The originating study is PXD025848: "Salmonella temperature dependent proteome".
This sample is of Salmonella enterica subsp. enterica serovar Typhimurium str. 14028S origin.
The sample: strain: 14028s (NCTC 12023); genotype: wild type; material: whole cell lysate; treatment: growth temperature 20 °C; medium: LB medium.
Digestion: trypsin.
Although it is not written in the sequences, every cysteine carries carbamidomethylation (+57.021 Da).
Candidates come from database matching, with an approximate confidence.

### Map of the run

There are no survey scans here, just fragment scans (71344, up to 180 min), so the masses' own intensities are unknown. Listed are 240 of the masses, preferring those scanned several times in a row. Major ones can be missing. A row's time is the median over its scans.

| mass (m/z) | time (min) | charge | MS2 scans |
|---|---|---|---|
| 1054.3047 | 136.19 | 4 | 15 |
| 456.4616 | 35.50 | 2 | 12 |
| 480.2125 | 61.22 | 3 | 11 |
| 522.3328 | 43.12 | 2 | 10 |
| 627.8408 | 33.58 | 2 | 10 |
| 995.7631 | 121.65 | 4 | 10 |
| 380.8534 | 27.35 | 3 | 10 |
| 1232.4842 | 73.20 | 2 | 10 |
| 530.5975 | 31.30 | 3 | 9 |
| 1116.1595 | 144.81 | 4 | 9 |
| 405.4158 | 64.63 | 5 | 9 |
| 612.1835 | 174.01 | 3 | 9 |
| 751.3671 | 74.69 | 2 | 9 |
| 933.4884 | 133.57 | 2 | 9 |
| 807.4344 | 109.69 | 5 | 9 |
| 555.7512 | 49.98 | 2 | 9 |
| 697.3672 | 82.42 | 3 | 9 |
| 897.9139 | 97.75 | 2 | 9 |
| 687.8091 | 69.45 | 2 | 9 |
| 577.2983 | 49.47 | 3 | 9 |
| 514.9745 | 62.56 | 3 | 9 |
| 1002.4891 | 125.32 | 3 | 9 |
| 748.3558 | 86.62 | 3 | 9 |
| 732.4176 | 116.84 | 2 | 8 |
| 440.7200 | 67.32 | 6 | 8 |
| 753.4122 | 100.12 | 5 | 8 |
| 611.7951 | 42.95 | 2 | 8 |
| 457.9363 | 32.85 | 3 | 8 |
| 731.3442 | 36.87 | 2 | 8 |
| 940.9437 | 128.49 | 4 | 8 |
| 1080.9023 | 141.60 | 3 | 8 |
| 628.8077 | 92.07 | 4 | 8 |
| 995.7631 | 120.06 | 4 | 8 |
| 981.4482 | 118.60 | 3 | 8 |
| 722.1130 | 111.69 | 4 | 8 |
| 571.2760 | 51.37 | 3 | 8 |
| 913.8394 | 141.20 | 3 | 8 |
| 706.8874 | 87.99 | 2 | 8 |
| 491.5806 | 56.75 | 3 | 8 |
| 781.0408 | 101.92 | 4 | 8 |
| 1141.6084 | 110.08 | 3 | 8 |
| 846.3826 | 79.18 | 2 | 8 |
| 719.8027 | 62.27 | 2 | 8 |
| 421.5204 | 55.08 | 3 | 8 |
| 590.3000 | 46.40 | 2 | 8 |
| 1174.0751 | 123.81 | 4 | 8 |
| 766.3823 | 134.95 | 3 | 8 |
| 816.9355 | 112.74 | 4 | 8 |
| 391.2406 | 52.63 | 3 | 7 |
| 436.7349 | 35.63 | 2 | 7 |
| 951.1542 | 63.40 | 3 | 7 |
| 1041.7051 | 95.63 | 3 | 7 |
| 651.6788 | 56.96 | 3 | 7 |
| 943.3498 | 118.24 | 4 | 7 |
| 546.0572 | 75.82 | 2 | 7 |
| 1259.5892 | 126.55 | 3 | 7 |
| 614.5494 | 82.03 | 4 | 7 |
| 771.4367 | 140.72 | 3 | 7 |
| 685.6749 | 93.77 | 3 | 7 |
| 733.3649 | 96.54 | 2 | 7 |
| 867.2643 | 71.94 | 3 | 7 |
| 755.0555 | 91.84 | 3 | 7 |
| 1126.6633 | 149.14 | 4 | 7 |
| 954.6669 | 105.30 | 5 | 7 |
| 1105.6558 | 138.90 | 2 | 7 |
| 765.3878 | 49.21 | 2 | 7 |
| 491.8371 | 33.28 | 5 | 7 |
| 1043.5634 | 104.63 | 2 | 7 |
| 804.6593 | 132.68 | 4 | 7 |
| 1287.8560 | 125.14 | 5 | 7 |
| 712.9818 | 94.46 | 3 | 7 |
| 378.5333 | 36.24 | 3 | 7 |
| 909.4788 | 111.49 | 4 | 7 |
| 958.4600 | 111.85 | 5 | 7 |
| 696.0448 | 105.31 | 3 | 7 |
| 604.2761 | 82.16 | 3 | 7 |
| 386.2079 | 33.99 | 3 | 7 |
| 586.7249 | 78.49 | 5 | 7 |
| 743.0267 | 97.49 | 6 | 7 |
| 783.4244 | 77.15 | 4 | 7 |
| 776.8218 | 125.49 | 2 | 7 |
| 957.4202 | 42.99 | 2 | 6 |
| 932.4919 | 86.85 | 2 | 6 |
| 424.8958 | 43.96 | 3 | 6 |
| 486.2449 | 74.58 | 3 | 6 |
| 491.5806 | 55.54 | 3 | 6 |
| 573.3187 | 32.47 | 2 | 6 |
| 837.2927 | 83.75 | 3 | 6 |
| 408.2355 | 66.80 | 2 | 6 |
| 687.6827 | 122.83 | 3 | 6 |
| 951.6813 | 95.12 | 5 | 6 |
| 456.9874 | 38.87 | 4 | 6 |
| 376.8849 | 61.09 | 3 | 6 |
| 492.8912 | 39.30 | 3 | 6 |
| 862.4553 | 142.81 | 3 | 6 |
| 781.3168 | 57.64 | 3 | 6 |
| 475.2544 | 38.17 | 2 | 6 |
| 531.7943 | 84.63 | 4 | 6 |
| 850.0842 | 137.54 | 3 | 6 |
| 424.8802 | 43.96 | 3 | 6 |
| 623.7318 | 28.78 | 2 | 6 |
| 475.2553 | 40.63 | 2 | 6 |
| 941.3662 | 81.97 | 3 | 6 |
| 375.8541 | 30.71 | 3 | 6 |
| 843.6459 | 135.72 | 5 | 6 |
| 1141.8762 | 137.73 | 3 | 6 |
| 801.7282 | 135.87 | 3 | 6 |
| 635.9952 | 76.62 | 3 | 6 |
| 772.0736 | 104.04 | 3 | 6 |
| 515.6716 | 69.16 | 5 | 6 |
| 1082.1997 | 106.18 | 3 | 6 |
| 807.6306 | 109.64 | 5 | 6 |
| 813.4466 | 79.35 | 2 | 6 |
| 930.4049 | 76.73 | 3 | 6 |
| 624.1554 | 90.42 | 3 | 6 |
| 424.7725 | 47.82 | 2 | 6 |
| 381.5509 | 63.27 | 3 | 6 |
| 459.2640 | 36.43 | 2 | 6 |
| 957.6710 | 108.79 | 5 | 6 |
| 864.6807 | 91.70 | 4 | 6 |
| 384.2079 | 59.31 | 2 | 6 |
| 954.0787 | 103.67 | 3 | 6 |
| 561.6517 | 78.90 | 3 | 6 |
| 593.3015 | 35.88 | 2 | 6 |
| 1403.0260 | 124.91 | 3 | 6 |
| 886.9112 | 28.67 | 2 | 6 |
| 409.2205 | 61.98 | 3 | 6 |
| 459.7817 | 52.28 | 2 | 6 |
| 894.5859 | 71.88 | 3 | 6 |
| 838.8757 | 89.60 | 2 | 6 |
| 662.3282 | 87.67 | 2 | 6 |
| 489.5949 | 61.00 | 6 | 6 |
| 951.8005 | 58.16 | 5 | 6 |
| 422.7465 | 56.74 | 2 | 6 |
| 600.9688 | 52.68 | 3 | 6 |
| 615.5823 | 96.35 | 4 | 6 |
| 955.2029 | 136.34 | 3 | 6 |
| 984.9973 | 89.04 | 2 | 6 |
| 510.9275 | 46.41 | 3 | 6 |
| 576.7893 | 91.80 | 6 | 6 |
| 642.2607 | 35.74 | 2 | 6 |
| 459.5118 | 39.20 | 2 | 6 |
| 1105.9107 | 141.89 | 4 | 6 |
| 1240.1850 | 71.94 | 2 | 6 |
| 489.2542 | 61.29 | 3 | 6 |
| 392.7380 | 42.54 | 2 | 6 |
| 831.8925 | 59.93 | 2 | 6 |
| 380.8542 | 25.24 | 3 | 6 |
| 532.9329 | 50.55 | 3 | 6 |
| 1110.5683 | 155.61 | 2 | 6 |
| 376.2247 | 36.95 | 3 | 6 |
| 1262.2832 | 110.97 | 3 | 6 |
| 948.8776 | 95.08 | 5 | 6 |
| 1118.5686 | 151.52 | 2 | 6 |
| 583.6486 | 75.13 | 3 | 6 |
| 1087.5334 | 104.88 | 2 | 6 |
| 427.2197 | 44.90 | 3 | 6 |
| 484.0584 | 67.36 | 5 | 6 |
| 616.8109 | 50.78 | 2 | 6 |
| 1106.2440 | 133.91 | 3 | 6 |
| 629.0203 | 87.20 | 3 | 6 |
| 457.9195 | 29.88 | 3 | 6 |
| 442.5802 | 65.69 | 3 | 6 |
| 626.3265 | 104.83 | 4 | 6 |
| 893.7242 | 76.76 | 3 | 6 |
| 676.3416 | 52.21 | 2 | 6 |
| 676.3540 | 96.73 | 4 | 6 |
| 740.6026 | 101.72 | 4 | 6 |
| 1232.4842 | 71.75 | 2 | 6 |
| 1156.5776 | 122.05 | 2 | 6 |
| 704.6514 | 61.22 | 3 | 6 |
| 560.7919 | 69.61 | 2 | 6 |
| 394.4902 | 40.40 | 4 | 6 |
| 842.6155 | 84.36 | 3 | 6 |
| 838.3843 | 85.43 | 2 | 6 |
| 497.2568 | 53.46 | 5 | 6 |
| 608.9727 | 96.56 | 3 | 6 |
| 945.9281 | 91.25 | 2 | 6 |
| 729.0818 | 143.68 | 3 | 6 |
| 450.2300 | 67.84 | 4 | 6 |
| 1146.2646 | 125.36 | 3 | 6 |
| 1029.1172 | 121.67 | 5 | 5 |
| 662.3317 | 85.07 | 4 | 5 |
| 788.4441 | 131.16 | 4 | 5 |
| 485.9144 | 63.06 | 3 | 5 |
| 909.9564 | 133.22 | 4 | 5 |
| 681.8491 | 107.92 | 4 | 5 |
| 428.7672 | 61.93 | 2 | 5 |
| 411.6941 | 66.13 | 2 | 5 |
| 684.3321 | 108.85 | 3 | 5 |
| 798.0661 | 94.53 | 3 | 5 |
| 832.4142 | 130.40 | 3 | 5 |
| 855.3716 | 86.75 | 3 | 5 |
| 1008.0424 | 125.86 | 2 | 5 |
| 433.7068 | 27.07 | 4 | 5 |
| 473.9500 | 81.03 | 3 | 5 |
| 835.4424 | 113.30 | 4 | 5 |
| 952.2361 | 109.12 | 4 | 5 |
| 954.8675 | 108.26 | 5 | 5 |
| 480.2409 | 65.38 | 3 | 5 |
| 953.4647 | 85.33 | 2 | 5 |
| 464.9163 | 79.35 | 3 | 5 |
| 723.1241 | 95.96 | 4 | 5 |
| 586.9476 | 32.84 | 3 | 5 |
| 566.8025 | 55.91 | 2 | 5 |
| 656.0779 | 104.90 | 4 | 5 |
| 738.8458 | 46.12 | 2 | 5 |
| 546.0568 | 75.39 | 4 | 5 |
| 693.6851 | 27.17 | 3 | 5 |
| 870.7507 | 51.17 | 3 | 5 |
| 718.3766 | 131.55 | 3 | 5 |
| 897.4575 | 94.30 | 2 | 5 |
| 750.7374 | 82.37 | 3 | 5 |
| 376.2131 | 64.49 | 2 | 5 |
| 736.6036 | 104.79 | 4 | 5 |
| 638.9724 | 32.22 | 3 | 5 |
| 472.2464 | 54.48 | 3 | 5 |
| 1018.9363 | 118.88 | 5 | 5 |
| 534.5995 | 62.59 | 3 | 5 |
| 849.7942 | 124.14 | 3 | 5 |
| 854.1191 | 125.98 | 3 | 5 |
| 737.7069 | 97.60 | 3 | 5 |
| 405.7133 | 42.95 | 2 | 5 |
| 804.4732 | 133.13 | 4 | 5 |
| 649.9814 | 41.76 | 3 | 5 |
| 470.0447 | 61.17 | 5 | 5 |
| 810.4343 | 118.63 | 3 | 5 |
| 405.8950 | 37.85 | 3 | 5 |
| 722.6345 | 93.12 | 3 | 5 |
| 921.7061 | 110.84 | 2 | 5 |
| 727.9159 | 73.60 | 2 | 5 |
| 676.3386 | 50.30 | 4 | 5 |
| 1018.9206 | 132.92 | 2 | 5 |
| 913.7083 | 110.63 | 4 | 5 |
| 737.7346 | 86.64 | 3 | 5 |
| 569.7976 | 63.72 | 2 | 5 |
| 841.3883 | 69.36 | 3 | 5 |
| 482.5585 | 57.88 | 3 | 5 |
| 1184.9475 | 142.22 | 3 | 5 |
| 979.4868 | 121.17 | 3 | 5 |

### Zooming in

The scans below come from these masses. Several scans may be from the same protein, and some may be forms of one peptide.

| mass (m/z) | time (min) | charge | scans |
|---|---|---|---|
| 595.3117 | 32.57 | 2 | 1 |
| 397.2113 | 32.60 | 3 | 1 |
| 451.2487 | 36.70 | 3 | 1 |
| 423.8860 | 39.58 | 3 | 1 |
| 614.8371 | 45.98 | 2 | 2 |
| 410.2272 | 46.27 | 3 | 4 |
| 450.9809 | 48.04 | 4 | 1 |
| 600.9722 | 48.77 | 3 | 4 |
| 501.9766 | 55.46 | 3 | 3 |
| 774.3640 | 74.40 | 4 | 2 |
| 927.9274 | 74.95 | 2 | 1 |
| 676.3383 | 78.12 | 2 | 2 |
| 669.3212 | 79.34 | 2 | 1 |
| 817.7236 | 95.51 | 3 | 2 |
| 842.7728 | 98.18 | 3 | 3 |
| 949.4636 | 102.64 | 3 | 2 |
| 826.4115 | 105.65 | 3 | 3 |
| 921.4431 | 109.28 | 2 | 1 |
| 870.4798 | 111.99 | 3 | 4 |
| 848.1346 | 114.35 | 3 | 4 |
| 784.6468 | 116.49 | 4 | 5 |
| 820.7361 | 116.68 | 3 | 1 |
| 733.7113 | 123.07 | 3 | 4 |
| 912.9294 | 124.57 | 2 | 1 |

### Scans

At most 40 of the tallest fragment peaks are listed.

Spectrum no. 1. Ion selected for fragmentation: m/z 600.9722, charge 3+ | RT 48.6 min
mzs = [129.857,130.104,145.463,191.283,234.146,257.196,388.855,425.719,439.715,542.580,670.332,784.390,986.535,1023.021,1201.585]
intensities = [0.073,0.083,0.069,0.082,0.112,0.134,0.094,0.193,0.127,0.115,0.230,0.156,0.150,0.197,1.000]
Best hit: ARNEAQAHYLNAIDSK, tentative
Source protein: Protein PhoH (phoH, A0A3Z4BW91), if the peptide is right
Peak annotations: y2 = 234.146, b8^2 = 439.715, b6 = 670.332, b14^2 = 784.390

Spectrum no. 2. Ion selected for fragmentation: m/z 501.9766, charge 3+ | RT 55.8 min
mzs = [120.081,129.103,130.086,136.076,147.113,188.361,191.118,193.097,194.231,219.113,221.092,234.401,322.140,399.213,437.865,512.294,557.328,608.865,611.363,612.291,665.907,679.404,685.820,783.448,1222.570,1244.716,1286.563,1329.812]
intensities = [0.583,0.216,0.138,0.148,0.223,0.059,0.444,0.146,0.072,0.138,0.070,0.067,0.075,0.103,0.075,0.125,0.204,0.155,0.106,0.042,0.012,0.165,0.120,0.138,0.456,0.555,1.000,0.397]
Best hit: unassigned

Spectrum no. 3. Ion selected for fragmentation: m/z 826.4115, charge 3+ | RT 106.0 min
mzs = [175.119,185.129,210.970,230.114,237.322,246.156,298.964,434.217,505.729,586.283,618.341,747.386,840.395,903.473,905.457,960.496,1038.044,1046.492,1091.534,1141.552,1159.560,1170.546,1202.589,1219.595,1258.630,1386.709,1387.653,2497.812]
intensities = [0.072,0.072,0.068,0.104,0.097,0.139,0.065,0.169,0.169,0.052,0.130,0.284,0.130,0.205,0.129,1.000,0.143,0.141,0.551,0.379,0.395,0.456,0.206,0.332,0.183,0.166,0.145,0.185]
Best hit: QREEESVTSLVQMGGVEAIGMAR, firm
Source protein: Protein PhoH (phoH, A0A3Z4BW91)
Peak annotations: y1 = 175.119, AI internal = 185.129, y2 = 246.156, y4 = 434.217, y6 = 618.341, y7 = 747.386, y9 = 903.473, y10 = 960.496, y11 = 1091.534, b10-H2O = 1141.552, b10 = 1159.560, y12 = 1219.595, b11 = 1258.630

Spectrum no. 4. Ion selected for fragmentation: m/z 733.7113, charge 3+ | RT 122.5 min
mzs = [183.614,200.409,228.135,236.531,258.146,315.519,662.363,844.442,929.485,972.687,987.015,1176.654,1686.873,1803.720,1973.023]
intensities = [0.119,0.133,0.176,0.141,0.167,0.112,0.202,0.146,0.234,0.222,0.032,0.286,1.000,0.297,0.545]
Best hit: AGVDGLFTDFPDKAVMFLQK, tentative
Source protein: glycerophosphodiester phosphodiesterase (glpQ, A0A0F6B416), if the peptide is right
Peak annotations: b3 = 228.135, y2-NH3 = 258.146, y11^2 = 662.363, y10 = 1176.654, y14 = 1686.873

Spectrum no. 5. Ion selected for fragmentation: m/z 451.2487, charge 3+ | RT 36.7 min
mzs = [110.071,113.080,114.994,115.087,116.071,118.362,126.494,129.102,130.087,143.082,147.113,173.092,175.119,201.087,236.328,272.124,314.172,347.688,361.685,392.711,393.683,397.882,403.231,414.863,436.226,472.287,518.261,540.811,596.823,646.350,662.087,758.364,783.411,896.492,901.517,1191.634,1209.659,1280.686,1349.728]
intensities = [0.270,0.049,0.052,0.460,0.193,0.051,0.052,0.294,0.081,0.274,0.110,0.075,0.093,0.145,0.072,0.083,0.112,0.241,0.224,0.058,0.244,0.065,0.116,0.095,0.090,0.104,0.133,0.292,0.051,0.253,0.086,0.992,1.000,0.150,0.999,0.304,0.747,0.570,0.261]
Best hit: AAEALIHKDVER, firm
Source protein: Protein PhoH (phoH, A0A3Z4BW91)
Peak annotations: Imm-H = 110.071, a2 = 115.087, b2 = 143.082, AE-CO internal = 173.092, y1 = 175.119, AE internal = 201.087, b3 = 272.124, EAL internal = 314.172, y3 = 403.231, y4 = 518.261, y9^2 = 540.811, y10-NH3^2 = 596.823, y5 = 646.350, y6 = 783.411, y7 = 896.492, y10-H2O = 1191.634, y10 = 1209.659, y11 = 1280.686

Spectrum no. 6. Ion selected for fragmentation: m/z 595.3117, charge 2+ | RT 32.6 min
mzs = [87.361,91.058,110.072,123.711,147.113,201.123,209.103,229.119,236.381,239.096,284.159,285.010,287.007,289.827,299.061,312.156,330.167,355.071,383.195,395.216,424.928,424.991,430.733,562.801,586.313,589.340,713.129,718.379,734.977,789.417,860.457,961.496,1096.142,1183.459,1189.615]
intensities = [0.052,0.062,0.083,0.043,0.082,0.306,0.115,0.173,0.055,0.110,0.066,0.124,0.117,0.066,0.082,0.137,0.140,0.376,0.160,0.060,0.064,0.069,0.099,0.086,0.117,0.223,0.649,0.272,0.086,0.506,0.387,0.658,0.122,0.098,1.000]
Best hit: DLTAAEGQTRK, firm
Source protein: Thioredoxin protein (ybbN, A0A0F6AXY7)
Peak annotations: y1 = 147.113, a2 = 201.123, b2 = 229.119, b3-H2O = 312.156, b3 = 330.167, b4-H2O = 383.195, y7^2 = 395.216, y8^2 = 430.733, prec-H2O^2 = 586.313, y5 = 589.340, y6 = 718.379, y7 = 789.417, y8 = 860.457, y9 = 961.496, prec = 1189.615

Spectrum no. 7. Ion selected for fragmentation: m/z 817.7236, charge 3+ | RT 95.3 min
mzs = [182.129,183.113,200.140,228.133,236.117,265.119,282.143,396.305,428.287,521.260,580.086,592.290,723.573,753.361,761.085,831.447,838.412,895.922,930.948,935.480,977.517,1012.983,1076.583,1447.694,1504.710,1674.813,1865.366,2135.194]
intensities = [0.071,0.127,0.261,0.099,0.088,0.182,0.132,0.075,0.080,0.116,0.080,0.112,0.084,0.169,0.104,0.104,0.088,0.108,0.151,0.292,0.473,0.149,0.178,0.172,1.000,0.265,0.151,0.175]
Best hit: QVAEYADGIGPDYHMLVAEGSTK, good
Source protein: glycerophosphodiester phosphodiesterase (glpQ, A0A0F6B416)
Peak annotations: a2 = 200.140, b2 = 228.133, b3-NH3 = 282.143, y5 = 521.260, y6 = 592.290, y18^2 = 930.948, y9 = 935.480, y13 = 1447.694, y14 = 1504.710, y16 = 1674.813

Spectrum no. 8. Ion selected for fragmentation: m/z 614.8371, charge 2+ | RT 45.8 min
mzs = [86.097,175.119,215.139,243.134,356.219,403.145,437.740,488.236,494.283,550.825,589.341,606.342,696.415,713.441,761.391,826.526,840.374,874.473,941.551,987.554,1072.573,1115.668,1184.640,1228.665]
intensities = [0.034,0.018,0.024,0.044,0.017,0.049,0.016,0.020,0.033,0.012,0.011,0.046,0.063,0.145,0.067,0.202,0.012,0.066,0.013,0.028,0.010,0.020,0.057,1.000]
Best hit: TGEDIPITARR, good
Source protein: Integration host factor subunit alpha (ihfA, P0A1S0)
Peak annotations: Imm-L/I = 86.097, y1 = 175.119, b4 = 403.145, y6-NH3 = 696.415, y6 = 713.441, y7 = 826.526, y8 = 941.551, prec = 1228.665
Likely co-fragmented peptide: ELIIGDRQTGK [z=2] - b2 = 243.134, b3 = 356.219, y5 = 589.341, y7 = 761.391, y8 = 874.473, y9 = 987.554

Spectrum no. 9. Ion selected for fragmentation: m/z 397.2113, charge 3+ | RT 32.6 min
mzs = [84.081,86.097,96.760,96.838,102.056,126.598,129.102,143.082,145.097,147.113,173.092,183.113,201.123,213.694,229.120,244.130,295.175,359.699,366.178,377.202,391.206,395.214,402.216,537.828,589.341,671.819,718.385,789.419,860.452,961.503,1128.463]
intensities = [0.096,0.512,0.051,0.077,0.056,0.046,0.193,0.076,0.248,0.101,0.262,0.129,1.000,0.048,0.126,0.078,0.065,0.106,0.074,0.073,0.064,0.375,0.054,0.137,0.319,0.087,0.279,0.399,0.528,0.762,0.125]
Same neutral mass as scan 6, in a different charge state and at about the same time. The peaks in common include that scan's b2, y1, y5, y6, y7, y7^2, y8 and y9.
Best hit: DLTAAEGQTRK, firm
Source protein: Thioredoxin protein (ybbN, A0A0F6AXY7)
Peak annotations: Imm-K-NH3 = 84.081, Imm-L/I = 86.097, Imm-E = 102.056, y1-H2O = 129.102, AA internal = 143.082, TA-CO internal = 145.097, y1 = 147.113, TA internal = 173.092, a2 = 201.123, b2 = 229.120, TAA internal = 244.130, y5^2 = 295.175, y6^2 = 359.699, prec-H2O^3 = 391.206, y7^2 = 395.214, y5 = 589.341, y6 = 718.385, y7 = 789.419, y8 = 860.452, y9 = 961.503

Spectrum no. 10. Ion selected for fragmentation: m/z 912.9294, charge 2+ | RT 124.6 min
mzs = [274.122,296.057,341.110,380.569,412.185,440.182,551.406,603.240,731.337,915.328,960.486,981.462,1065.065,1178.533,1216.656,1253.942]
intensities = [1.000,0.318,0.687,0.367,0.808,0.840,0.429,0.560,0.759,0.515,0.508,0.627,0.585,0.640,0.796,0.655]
Best hit: [Gln->pyro-Glu]-QDNVYLQCFDVAELK, good
Source protein: glycerophosphodiester phosphodiesterase (glpQ, A0A0F6B416)
Peak annotations: b3 = 341.110, a4 = 412.185, b4 = 440.182, b5 = 603.240, y8 = 981.462

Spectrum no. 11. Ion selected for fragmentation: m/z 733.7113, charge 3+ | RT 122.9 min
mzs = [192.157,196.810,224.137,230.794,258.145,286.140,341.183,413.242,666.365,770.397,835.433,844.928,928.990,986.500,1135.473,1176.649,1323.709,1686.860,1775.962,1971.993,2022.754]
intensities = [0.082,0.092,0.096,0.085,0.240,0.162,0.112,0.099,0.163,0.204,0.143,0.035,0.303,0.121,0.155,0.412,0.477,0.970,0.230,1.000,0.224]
Best hit: AGVDGLFTDFPDKAVMFLQK, good
Source protein: glycerophosphodiester phosphodiesterase (glpQ, A0A0F6B416)
Peak annotations: y2-NH3 = 258.145, DGL internal = 286.140, PDK internal = 341.183, y5 = 666.365, y13^2 = 770.397, y16^2 = 928.990, y17^2 = 986.500, y10 = 1176.649, y11 = 1323.709, y14 = 1686.860, y17 = 1971.993

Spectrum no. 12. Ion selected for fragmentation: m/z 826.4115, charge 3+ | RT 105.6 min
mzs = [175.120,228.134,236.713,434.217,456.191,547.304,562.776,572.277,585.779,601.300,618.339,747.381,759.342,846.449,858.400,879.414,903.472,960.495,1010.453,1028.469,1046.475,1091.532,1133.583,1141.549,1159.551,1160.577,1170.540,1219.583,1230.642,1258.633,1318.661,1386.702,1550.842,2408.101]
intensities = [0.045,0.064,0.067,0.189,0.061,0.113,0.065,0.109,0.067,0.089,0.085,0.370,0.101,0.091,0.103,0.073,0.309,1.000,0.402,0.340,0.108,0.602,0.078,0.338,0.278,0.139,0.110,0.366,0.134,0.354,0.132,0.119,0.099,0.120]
The same precursor as scan 3 and at about the same time. The peaks in common include that scan's y1, y4, y6, y7, y9, y10, y11 and y12.
Best hit: QREEESVTSLVQMGGVEAIGMAR, firm
Source protein: Protein PhoH (phoH, A0A3Z4BW91)
Peak annotations: y1 = 175.120, VQ internal = 228.134, y4 = 434.217, y5 = 547.304, y12-H2O^2 = 601.300, y6 = 618.339, y7 = 747.381, y8 = 846.449, b7 = 858.400, y9 = 903.472, y10 = 960.495, b9-H2O = 1028.469, b9 = 1046.475, y11 = 1091.532, b10-H2O = 1141.549, b10 = 1159.551, y12 = 1219.583, b11 = 1258.633, y13 = 1318.661, b12 = 1386.702

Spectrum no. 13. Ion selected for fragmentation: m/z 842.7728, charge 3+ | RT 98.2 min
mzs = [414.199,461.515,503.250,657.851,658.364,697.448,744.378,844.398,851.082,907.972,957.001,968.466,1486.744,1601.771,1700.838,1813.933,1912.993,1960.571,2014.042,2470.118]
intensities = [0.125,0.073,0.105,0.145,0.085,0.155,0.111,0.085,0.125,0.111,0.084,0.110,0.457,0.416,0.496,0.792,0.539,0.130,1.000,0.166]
Best hit: LGENVTVIVN[Deamidated]GDITQCDLPRGVR, good
Source protein: Protein PhoH (phoH, A0A3Z4BW91)
Peak annotations: b4 = 414.199, y11^2 = 657.851, y6 = 697.448, y17^2 = 957.001, y13 = 1486.744, y14 = 1601.771, y15 = 1700.838, y16 = 1813.933, y17 = 1912.993, y18 = 2014.042

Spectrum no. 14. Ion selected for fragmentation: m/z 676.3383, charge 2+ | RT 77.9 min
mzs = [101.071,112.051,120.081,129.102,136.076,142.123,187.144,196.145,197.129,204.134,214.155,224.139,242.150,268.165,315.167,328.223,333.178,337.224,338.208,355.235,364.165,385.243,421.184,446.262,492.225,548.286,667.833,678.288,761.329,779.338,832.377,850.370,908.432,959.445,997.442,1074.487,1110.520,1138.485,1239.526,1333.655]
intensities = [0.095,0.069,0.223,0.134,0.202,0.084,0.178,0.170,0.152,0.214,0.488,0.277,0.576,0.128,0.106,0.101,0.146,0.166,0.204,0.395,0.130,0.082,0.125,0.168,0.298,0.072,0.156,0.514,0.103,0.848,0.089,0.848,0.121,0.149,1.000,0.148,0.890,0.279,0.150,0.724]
Best hit: QLIFATGEAGCGK, firm
Source protein: Protein PhoH (phoH, A0A3Z4BW91)
Peak annotations: a1 = 101.071, Imm-F = 120.081, y1-H2O = 129.102, y2 = 204.134, a2 = 214.155, b2-H2O = 224.139, b2 = 242.150, b3-H2O = 337.224, b3-NH3 = 338.208, b3 = 355.235, y3 = 364.165, y4 = 421.184, y5 = 492.225, y7 = 678.288, y8-H2O = 761.329, y8 = 779.338, y9 = 850.370, y10 = 997.442, y11 = 1110.520

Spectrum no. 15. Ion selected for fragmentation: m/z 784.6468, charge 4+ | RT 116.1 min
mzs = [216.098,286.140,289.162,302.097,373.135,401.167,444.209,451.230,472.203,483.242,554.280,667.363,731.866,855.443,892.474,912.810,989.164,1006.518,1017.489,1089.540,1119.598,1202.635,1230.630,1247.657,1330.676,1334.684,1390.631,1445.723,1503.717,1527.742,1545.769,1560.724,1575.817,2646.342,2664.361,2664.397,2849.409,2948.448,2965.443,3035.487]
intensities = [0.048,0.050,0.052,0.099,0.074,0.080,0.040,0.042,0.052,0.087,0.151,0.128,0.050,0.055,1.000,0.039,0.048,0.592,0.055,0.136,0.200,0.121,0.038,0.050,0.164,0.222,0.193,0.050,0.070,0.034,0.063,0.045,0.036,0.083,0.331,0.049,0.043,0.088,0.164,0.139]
Best hit: VADDAPLMERVEYALQSQINPQLAGHGGR, firm
Source protein: Fe/S biogenesis protein NfuA (nfuA, Q8ZLI7)
Peak annotations: QS internal = 216.098, b3 = 286.140, y3 = 289.162, ADD internal = 302.097, ADDA internal = 373.135, b4 = 401.167, a5 = 444.209, b5 = 472.203, y5 = 483.242, y6 = 554.280, y7 = 667.363, y9 = 892.474, y27^3 = 989.164, y10 = 1006.518, y11 = 1119.598, y12-NH3 = 1230.630, y12 = 1247.657, y13 = 1334.684, y14-NH3 = 1445.723, b14 = 1560.724, y15 = 1575.817, y24-H2O = 2646.342, y24 = 2664.361, y27-NH3 = 2948.448, y27 = 2965.443

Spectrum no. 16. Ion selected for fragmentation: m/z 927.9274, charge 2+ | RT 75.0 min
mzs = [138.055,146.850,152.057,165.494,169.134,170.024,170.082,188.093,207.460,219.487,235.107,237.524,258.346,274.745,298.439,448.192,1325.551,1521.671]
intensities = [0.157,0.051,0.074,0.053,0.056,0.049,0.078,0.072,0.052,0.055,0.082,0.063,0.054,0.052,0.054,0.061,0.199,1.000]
Best hit: YAVPVGGENSAAYCGSPR, tentative
Source protein: Cytoplasmic protein (STM14_2012, A0A0F6B1U6), if the peptide is right
Peak annotations: b2 = 235.107, y13 = 1325.551, y15 = 1521.671

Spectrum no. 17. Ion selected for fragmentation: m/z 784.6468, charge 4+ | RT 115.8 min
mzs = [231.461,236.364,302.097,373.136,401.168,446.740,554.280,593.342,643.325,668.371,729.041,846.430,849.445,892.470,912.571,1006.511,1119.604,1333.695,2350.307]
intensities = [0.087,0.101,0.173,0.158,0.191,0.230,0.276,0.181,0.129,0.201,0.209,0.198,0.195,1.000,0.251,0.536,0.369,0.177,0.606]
Same precursor as scan 15 and at about the same time. Recurring here: scan 15's b4, y6, y9, y10 and y11.
Best hit: VADDAPLMERVEYALQSQINPQLAGHGGR, tentative
Source protein: Fe/S biogenesis protein NfuA (nfuA, Q8ZLI7), if the peptide is right
Peak annotations: ADD internal = 302.097, ADDA internal = 373.136, b4 = 401.168, y9^2 = 446.740, y6 = 554.280, y9 = 892.470, y10 = 1006.511, y11 = 1119.604

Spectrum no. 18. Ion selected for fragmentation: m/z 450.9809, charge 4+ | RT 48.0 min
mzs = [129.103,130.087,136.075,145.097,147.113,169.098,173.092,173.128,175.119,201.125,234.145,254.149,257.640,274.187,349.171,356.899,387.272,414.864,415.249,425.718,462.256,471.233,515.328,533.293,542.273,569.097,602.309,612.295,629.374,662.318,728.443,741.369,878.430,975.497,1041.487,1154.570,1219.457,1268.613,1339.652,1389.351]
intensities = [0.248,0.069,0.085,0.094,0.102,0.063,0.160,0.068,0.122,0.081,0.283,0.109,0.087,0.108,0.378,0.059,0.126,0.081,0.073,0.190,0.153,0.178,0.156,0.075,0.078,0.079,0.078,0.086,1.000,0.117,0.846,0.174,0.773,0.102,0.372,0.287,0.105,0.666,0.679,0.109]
Best hit: ARNEAQAHYLNAIDSK, firm
Source protein: Protein PhoH (phoH, A0A3Z4BW91)
Peak annotations: y1-H2O = 129.103, y1-NH3 = 130.087, Imm-Y = 136.075, y1 = 147.113, y2 = 234.145, y3 = 349.171, y4 = 462.256, b4 = 471.233, y5 = 533.293, b5 = 542.273, b7 = 741.369, b8 = 878.430, b9 = 1041.487, b10 = 1154.570, b11 = 1268.613, b12 = 1339.652

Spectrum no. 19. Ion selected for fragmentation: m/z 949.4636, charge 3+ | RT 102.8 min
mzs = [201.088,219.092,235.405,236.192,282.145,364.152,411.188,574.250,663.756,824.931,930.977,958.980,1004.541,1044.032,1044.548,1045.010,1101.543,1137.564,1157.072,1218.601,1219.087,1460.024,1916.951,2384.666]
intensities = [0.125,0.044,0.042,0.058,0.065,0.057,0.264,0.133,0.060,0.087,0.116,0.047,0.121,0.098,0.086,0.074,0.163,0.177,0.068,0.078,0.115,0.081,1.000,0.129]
Best hit: [Gln->pyro-Glu]-QVAEYADGIGPDYHMLVAEGSTKGNIK, good
Source protein: glycerophosphodiester phosphodiesterase (glpQ, A0A0F6B416)
Peak annotations: AE internal = 201.088, b3 = 282.145, AEY internal = 364.152, b4 = 411.188, b5 = 574.250, y18^2 = 958.980, y10 = 1004.541, y20^2 = 1044.032, y21^2 = 1101.543, y23^2 = 1218.601, y18 = 1916.951

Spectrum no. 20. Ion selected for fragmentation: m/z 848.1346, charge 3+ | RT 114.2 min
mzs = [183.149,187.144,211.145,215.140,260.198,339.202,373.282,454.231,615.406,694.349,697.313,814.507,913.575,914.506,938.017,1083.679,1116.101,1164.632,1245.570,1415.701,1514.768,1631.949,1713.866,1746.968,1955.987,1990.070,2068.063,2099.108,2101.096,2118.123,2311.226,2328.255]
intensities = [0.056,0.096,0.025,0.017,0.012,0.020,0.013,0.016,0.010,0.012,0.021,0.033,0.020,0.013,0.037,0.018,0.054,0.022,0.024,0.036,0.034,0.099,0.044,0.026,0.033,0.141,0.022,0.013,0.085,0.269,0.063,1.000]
Best hit: TIPLQDQDTRYQGLVAQIELLK, firm
Source protein: Thioredoxin protein (ybbN, A0A0F6AXY7)
Peak annotations: IP-CO internal = 183.149, y3^2 = 187.144, IP internal = 211.145, b2 = 215.140, y2 = 260.198, PLQ internal = 339.202, y3 = 373.282, PLQD internal = 454.231, y5 = 615.406, PLQDQD internal = 697.313, y7 = 814.507, y8 = 913.575, y16^2 = 938.017, y10 = 1083.679, y19^2 = 1116.101, y20^2 = 1164.632, y14 = 1631.949, y15 = 1746.968, y17 = 1990.070, y18-NH3 = 2101.096, y18 = 2118.123, y20-NH3 = 2311.226, y20 = 2328.255

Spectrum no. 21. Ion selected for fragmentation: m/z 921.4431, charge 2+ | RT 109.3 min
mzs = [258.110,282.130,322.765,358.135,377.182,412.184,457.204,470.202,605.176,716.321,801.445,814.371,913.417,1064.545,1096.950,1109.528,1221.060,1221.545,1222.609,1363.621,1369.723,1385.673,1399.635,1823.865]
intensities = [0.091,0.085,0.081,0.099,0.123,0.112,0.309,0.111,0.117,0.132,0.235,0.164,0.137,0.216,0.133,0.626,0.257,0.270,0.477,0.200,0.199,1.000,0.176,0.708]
Best hit: QDNVYLQCFDVAELK, good
Source protein: glycerophosphodiester phosphodiesterase (glpQ, A0A0F6B416)
Peak annotations: b3 = 358.135, NVY internal = 377.182, b4 = 457.204, b6-NH3 = 716.321, y9 = 1109.528, y10 = 1222.609, y11 = 1385.673

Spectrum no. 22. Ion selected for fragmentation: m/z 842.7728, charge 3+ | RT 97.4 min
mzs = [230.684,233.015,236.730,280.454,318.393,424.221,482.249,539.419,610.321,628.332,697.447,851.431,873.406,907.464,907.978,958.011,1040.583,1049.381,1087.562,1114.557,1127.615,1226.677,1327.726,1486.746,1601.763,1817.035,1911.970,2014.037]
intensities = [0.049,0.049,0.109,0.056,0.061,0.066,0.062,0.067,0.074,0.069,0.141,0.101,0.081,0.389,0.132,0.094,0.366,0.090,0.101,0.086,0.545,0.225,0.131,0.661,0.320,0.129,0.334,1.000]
The same precursor as scan 13. The peaks in common include that scan's y6, y13, y14 and y18.
Best hit: LGENVTVIVN[Deamidated]GDITQCDLPRGVR, tentative
Source protein: Protein PhoH (phoH, A0A3Z4BW91), if the peptide is right
Peak annotations: y6 = 697.447, y16^2 = 907.464, y13 = 1486.746, y14 = 1601.763, y18 = 2014.037

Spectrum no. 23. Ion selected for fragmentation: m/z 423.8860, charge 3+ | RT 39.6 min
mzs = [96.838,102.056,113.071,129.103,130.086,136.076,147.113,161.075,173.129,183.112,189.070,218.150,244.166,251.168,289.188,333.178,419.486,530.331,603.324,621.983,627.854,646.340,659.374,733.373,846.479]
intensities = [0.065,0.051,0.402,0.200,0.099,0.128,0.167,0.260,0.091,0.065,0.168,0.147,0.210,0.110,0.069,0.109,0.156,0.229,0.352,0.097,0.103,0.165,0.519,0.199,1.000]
Best hit: no confident match

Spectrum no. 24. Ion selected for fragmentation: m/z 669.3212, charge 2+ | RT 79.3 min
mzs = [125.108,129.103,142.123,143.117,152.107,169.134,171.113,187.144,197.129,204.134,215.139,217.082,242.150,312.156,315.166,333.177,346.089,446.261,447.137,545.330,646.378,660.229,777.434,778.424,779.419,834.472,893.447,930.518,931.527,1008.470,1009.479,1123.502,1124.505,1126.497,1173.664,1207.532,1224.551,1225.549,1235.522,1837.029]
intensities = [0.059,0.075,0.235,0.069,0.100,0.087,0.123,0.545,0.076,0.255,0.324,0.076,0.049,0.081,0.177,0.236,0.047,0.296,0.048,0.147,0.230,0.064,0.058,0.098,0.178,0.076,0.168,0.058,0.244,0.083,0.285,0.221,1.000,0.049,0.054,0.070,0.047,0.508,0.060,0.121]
Best hit: LTDDDMTVIEGK as its M+1 isotope, good
Source protein: UPF0337 protein YjbJ (yjbJ, Q7CPB2)
Peak annotations: y1-H2O = 129.103, a2 = 187.144, b2-H2O = 197.129, y2 = 204.134, b2 = 215.139, b3-H2O = 312.156, y3-H2O = 315.166, y3 = 333.177, DDD internal = 346.089, y4 = 446.261, TDDD internal = 447.137, y5 = 545.330, y6 = 646.378

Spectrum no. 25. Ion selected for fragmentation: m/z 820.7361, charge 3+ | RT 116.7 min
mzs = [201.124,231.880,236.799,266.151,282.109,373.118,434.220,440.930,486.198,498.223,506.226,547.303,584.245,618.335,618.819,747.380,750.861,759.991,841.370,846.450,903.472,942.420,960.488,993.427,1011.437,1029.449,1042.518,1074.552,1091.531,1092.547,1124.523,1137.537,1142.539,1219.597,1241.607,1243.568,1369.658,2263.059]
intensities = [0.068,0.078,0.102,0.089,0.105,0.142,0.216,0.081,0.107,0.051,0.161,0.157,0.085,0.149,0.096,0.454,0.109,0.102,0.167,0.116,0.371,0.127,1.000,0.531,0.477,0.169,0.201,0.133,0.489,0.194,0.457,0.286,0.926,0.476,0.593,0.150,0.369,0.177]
Against scan 3, this peptide measures about 17.03 Da lighter. Recurring here: that scan's y4, y6, y7, y9, y10, y11 and y12. Moved by the same mass: that scan's b10 to 1142.539, b11 to 1241.607.
Best hit: [Gln->pyro-Glu]-QREEESVTSLVQMGGVEAIGMAR, firm
Source protein: Protein PhoH (phoH, A0A3Z4BW91)
Peak annotations: VT internal = 201.124, y4 = 434.220, b9-H2O^2 = 506.226, y5 = 547.303, y6 = 618.335, y7 = 747.380, b13^2 = 750.861, b7 = 841.370, y8 = 846.450, y9 = 903.472, b8 = 942.420, y10 = 960.488, b9-H2O = 1011.437, b9 = 1029.449, b20^2 = 1042.518, y11 = 1091.531, b10-H2O = 1124.523, b10 = 1142.539, y12 = 1219.597, b11 = 1241.607, b12 = 1369.658

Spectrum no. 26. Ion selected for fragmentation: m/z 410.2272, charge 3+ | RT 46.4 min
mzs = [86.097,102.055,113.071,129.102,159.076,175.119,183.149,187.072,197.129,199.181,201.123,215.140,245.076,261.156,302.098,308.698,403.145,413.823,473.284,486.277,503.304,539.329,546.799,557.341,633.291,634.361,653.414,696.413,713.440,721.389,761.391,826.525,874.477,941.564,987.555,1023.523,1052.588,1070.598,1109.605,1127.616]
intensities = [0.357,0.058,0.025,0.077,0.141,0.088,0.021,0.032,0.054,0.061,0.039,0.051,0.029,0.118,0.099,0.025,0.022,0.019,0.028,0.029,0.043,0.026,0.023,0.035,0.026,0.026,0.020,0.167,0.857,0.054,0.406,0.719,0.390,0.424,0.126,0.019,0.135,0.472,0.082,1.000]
Same neutral mass as scan 8, at another charge. Recurring here: scan 8's b4, y1, y6 and y7.
Best hit: TGEDIPITARR, firm
Source protein: Integration host factor subunit alpha (ihfA, P0A1S0)
Peak annotations: Imm-L/I = 86.097, Imm-E = 102.055, b2 = 159.076, y1 = 175.119, GE internal = 187.072, IT-H2O internal = 197.129, IT internal = 215.140, ED internal = 245.076, GED internal = 302.098, y5^2 = 308.698, b4 = 403.145, y4-NH3 = 486.277, y4 = 503.304, PITAR internal = 539.329, y6-NH3 = 696.413, y6 = 713.440, y7 = 826.525, y9-H2O = 1052.588, y9 = 1070.598, y10-H2O = 1109.605, y10 = 1127.616

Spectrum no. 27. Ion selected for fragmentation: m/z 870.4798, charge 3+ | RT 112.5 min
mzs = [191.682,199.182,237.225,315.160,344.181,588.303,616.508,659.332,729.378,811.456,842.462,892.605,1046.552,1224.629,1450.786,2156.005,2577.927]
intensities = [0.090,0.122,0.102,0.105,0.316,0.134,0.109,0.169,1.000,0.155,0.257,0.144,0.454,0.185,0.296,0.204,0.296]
Best hit: IIVTRPVLQADEDLGFLPGDIAEK, tentative
Source protein: Protein PhoH (phoH, A0A3Z4BW91), if the peptide is right
Peak annotations: a2 = 199.182, y7 = 729.378, y8 = 842.462, b8 = 892.605, y10 = 1046.552, b13 = 1450.786

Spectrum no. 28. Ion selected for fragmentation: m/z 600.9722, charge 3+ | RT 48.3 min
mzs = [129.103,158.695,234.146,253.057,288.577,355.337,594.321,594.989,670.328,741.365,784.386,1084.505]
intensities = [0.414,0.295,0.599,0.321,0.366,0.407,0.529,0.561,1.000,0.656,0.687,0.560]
Best hit: ARNEAQAHYLNAIDSK, tentative
Source protein: Protein PhoH (phoH, A0A3Z4BW91), if the peptide is right
Peak annotations: y1-H2O = 129.103, y2 = 234.146, b6 = 670.328, b7 = 741.365, b14^2 = 784.386

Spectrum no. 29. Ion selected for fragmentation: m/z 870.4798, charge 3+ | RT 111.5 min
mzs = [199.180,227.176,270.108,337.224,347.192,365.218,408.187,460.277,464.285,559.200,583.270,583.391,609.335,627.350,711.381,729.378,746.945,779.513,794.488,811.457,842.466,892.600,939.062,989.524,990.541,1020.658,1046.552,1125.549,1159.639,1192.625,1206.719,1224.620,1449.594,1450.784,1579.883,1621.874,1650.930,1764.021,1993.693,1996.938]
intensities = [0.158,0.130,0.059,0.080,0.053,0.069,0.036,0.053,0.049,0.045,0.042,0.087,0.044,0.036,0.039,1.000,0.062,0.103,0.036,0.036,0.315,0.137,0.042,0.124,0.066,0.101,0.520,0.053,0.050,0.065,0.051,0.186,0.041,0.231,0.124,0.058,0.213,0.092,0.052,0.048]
Best hit: IIVTRPVLQADEDLGFLPGDIAEK, firm
Source protein: Protein PhoH (phoH, A0A3Z4BW91)
Peak annotations: a2 = 199.180, b2 = 227.176, PGD internal = 270.108, y3 = 347.192, y4 = 460.277, PGDIAE internal = 583.270, b5 = 583.391, y7 = 729.378, b7 = 779.513, y8 = 842.466, b8 = 892.600, y9 = 989.524, b9 = 1020.658, y10 = 1046.552, y11 = 1159.639, b11 = 1206.719, b13 = 1450.784

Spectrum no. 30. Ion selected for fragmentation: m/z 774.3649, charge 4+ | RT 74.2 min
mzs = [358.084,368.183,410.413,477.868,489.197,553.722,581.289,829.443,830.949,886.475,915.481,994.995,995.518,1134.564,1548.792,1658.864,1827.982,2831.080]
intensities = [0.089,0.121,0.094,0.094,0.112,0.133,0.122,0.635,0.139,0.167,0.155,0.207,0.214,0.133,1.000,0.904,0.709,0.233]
Best hit: unassigned

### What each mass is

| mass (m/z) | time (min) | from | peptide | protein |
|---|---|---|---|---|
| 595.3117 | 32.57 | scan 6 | DLTAAEGQTRK | ybbN |
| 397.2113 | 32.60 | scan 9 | DLTAAEGQTRK | ybbN |
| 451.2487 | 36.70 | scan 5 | AAEALIHKDVER | phoH |
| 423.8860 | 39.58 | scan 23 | unknown | - |
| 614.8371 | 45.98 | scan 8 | TGEDIPITARR | ihfA |
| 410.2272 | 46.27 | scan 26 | TGEDIPITARR | ihfA |
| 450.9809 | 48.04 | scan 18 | ARNEAQAHYLNAIDSK | phoH |
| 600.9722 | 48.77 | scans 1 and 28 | ARNEAQAHYLNAIDSK (uncertain) | phoH, if the peptide is right |
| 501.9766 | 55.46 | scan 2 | unknown | - |
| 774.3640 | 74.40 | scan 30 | unknown | - |
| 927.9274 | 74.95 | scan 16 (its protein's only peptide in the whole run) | YAVPVGGENSAAYCGSPR (uncertain) | Cytoplasmic protein (A0A0F6B1U6), if the peptide is right (rests on one peptide) |
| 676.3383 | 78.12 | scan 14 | QLIFATGEAGCGK | phoH |
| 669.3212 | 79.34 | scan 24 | LTDDDMTVIEGK as its M+1 isotope | yjbJ |
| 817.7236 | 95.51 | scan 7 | QVAEYADGIGPDYHMLVAEGSTK | glpQ |
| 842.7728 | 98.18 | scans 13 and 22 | LGENVTVIVN[Deamidated]GDITQCDLPRGVR | phoH |
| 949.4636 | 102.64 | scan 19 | [Gln->pyro-Glu]-QVAEYADGIGPDYHMLVAEGSTKGNIK | glpQ |
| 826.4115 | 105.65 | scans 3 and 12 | QREEESVTSLVQMGGVEAIGMAR | phoH |
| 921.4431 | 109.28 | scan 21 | QDNVYLQCFDVAELK | glpQ |
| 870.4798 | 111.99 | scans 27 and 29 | IIVTRPVLQADEDLGFLPGDIAEK | phoH |
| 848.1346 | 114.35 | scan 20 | TIPLQDQDTRYQGLVAQIELLK | ybbN |
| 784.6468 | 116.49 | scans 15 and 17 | VADDAPLMERVEYALQSQINPQLAGHGGR | nfuA |
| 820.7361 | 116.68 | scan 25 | [Gln->pyro-Glu]-QREEESVTSLVQMGGVEAIGMAR | phoH |
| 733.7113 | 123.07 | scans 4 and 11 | AGVDGLFTDFPDKAVMFLQK | glpQ |
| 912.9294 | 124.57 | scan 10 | [Gln->pyro-Glu]-QDNVYLQCFDVAELK | glpQ |

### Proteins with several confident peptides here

- Scans 3, 5, 12, 13, 14, 18, 25 and 29: 6 peptides of Protein PhoH (phoH, A0A3Z4BW91). These scans cover residues 49-71, 81-109, 117-152 and 222-244 of its 284 residues. Scans 1, 22, 27 and 28 may belong here too.
- Scans 6, 9 and 20: 2 peptides of Thioredoxin protein (ybbN, A0A0F6AXY7). These scans cover residues 173-194 and 246-256 of its 284 residues.
- Scans 7, 10, 11, 19 and 21: 4 peptides of glycerophosphodiester phosphodiesterase (glpQ, A0A0F6B416). These scans cover residues 199-213, 266-292 and 335-354 of its 356 residues. Scan 4 may belong here too.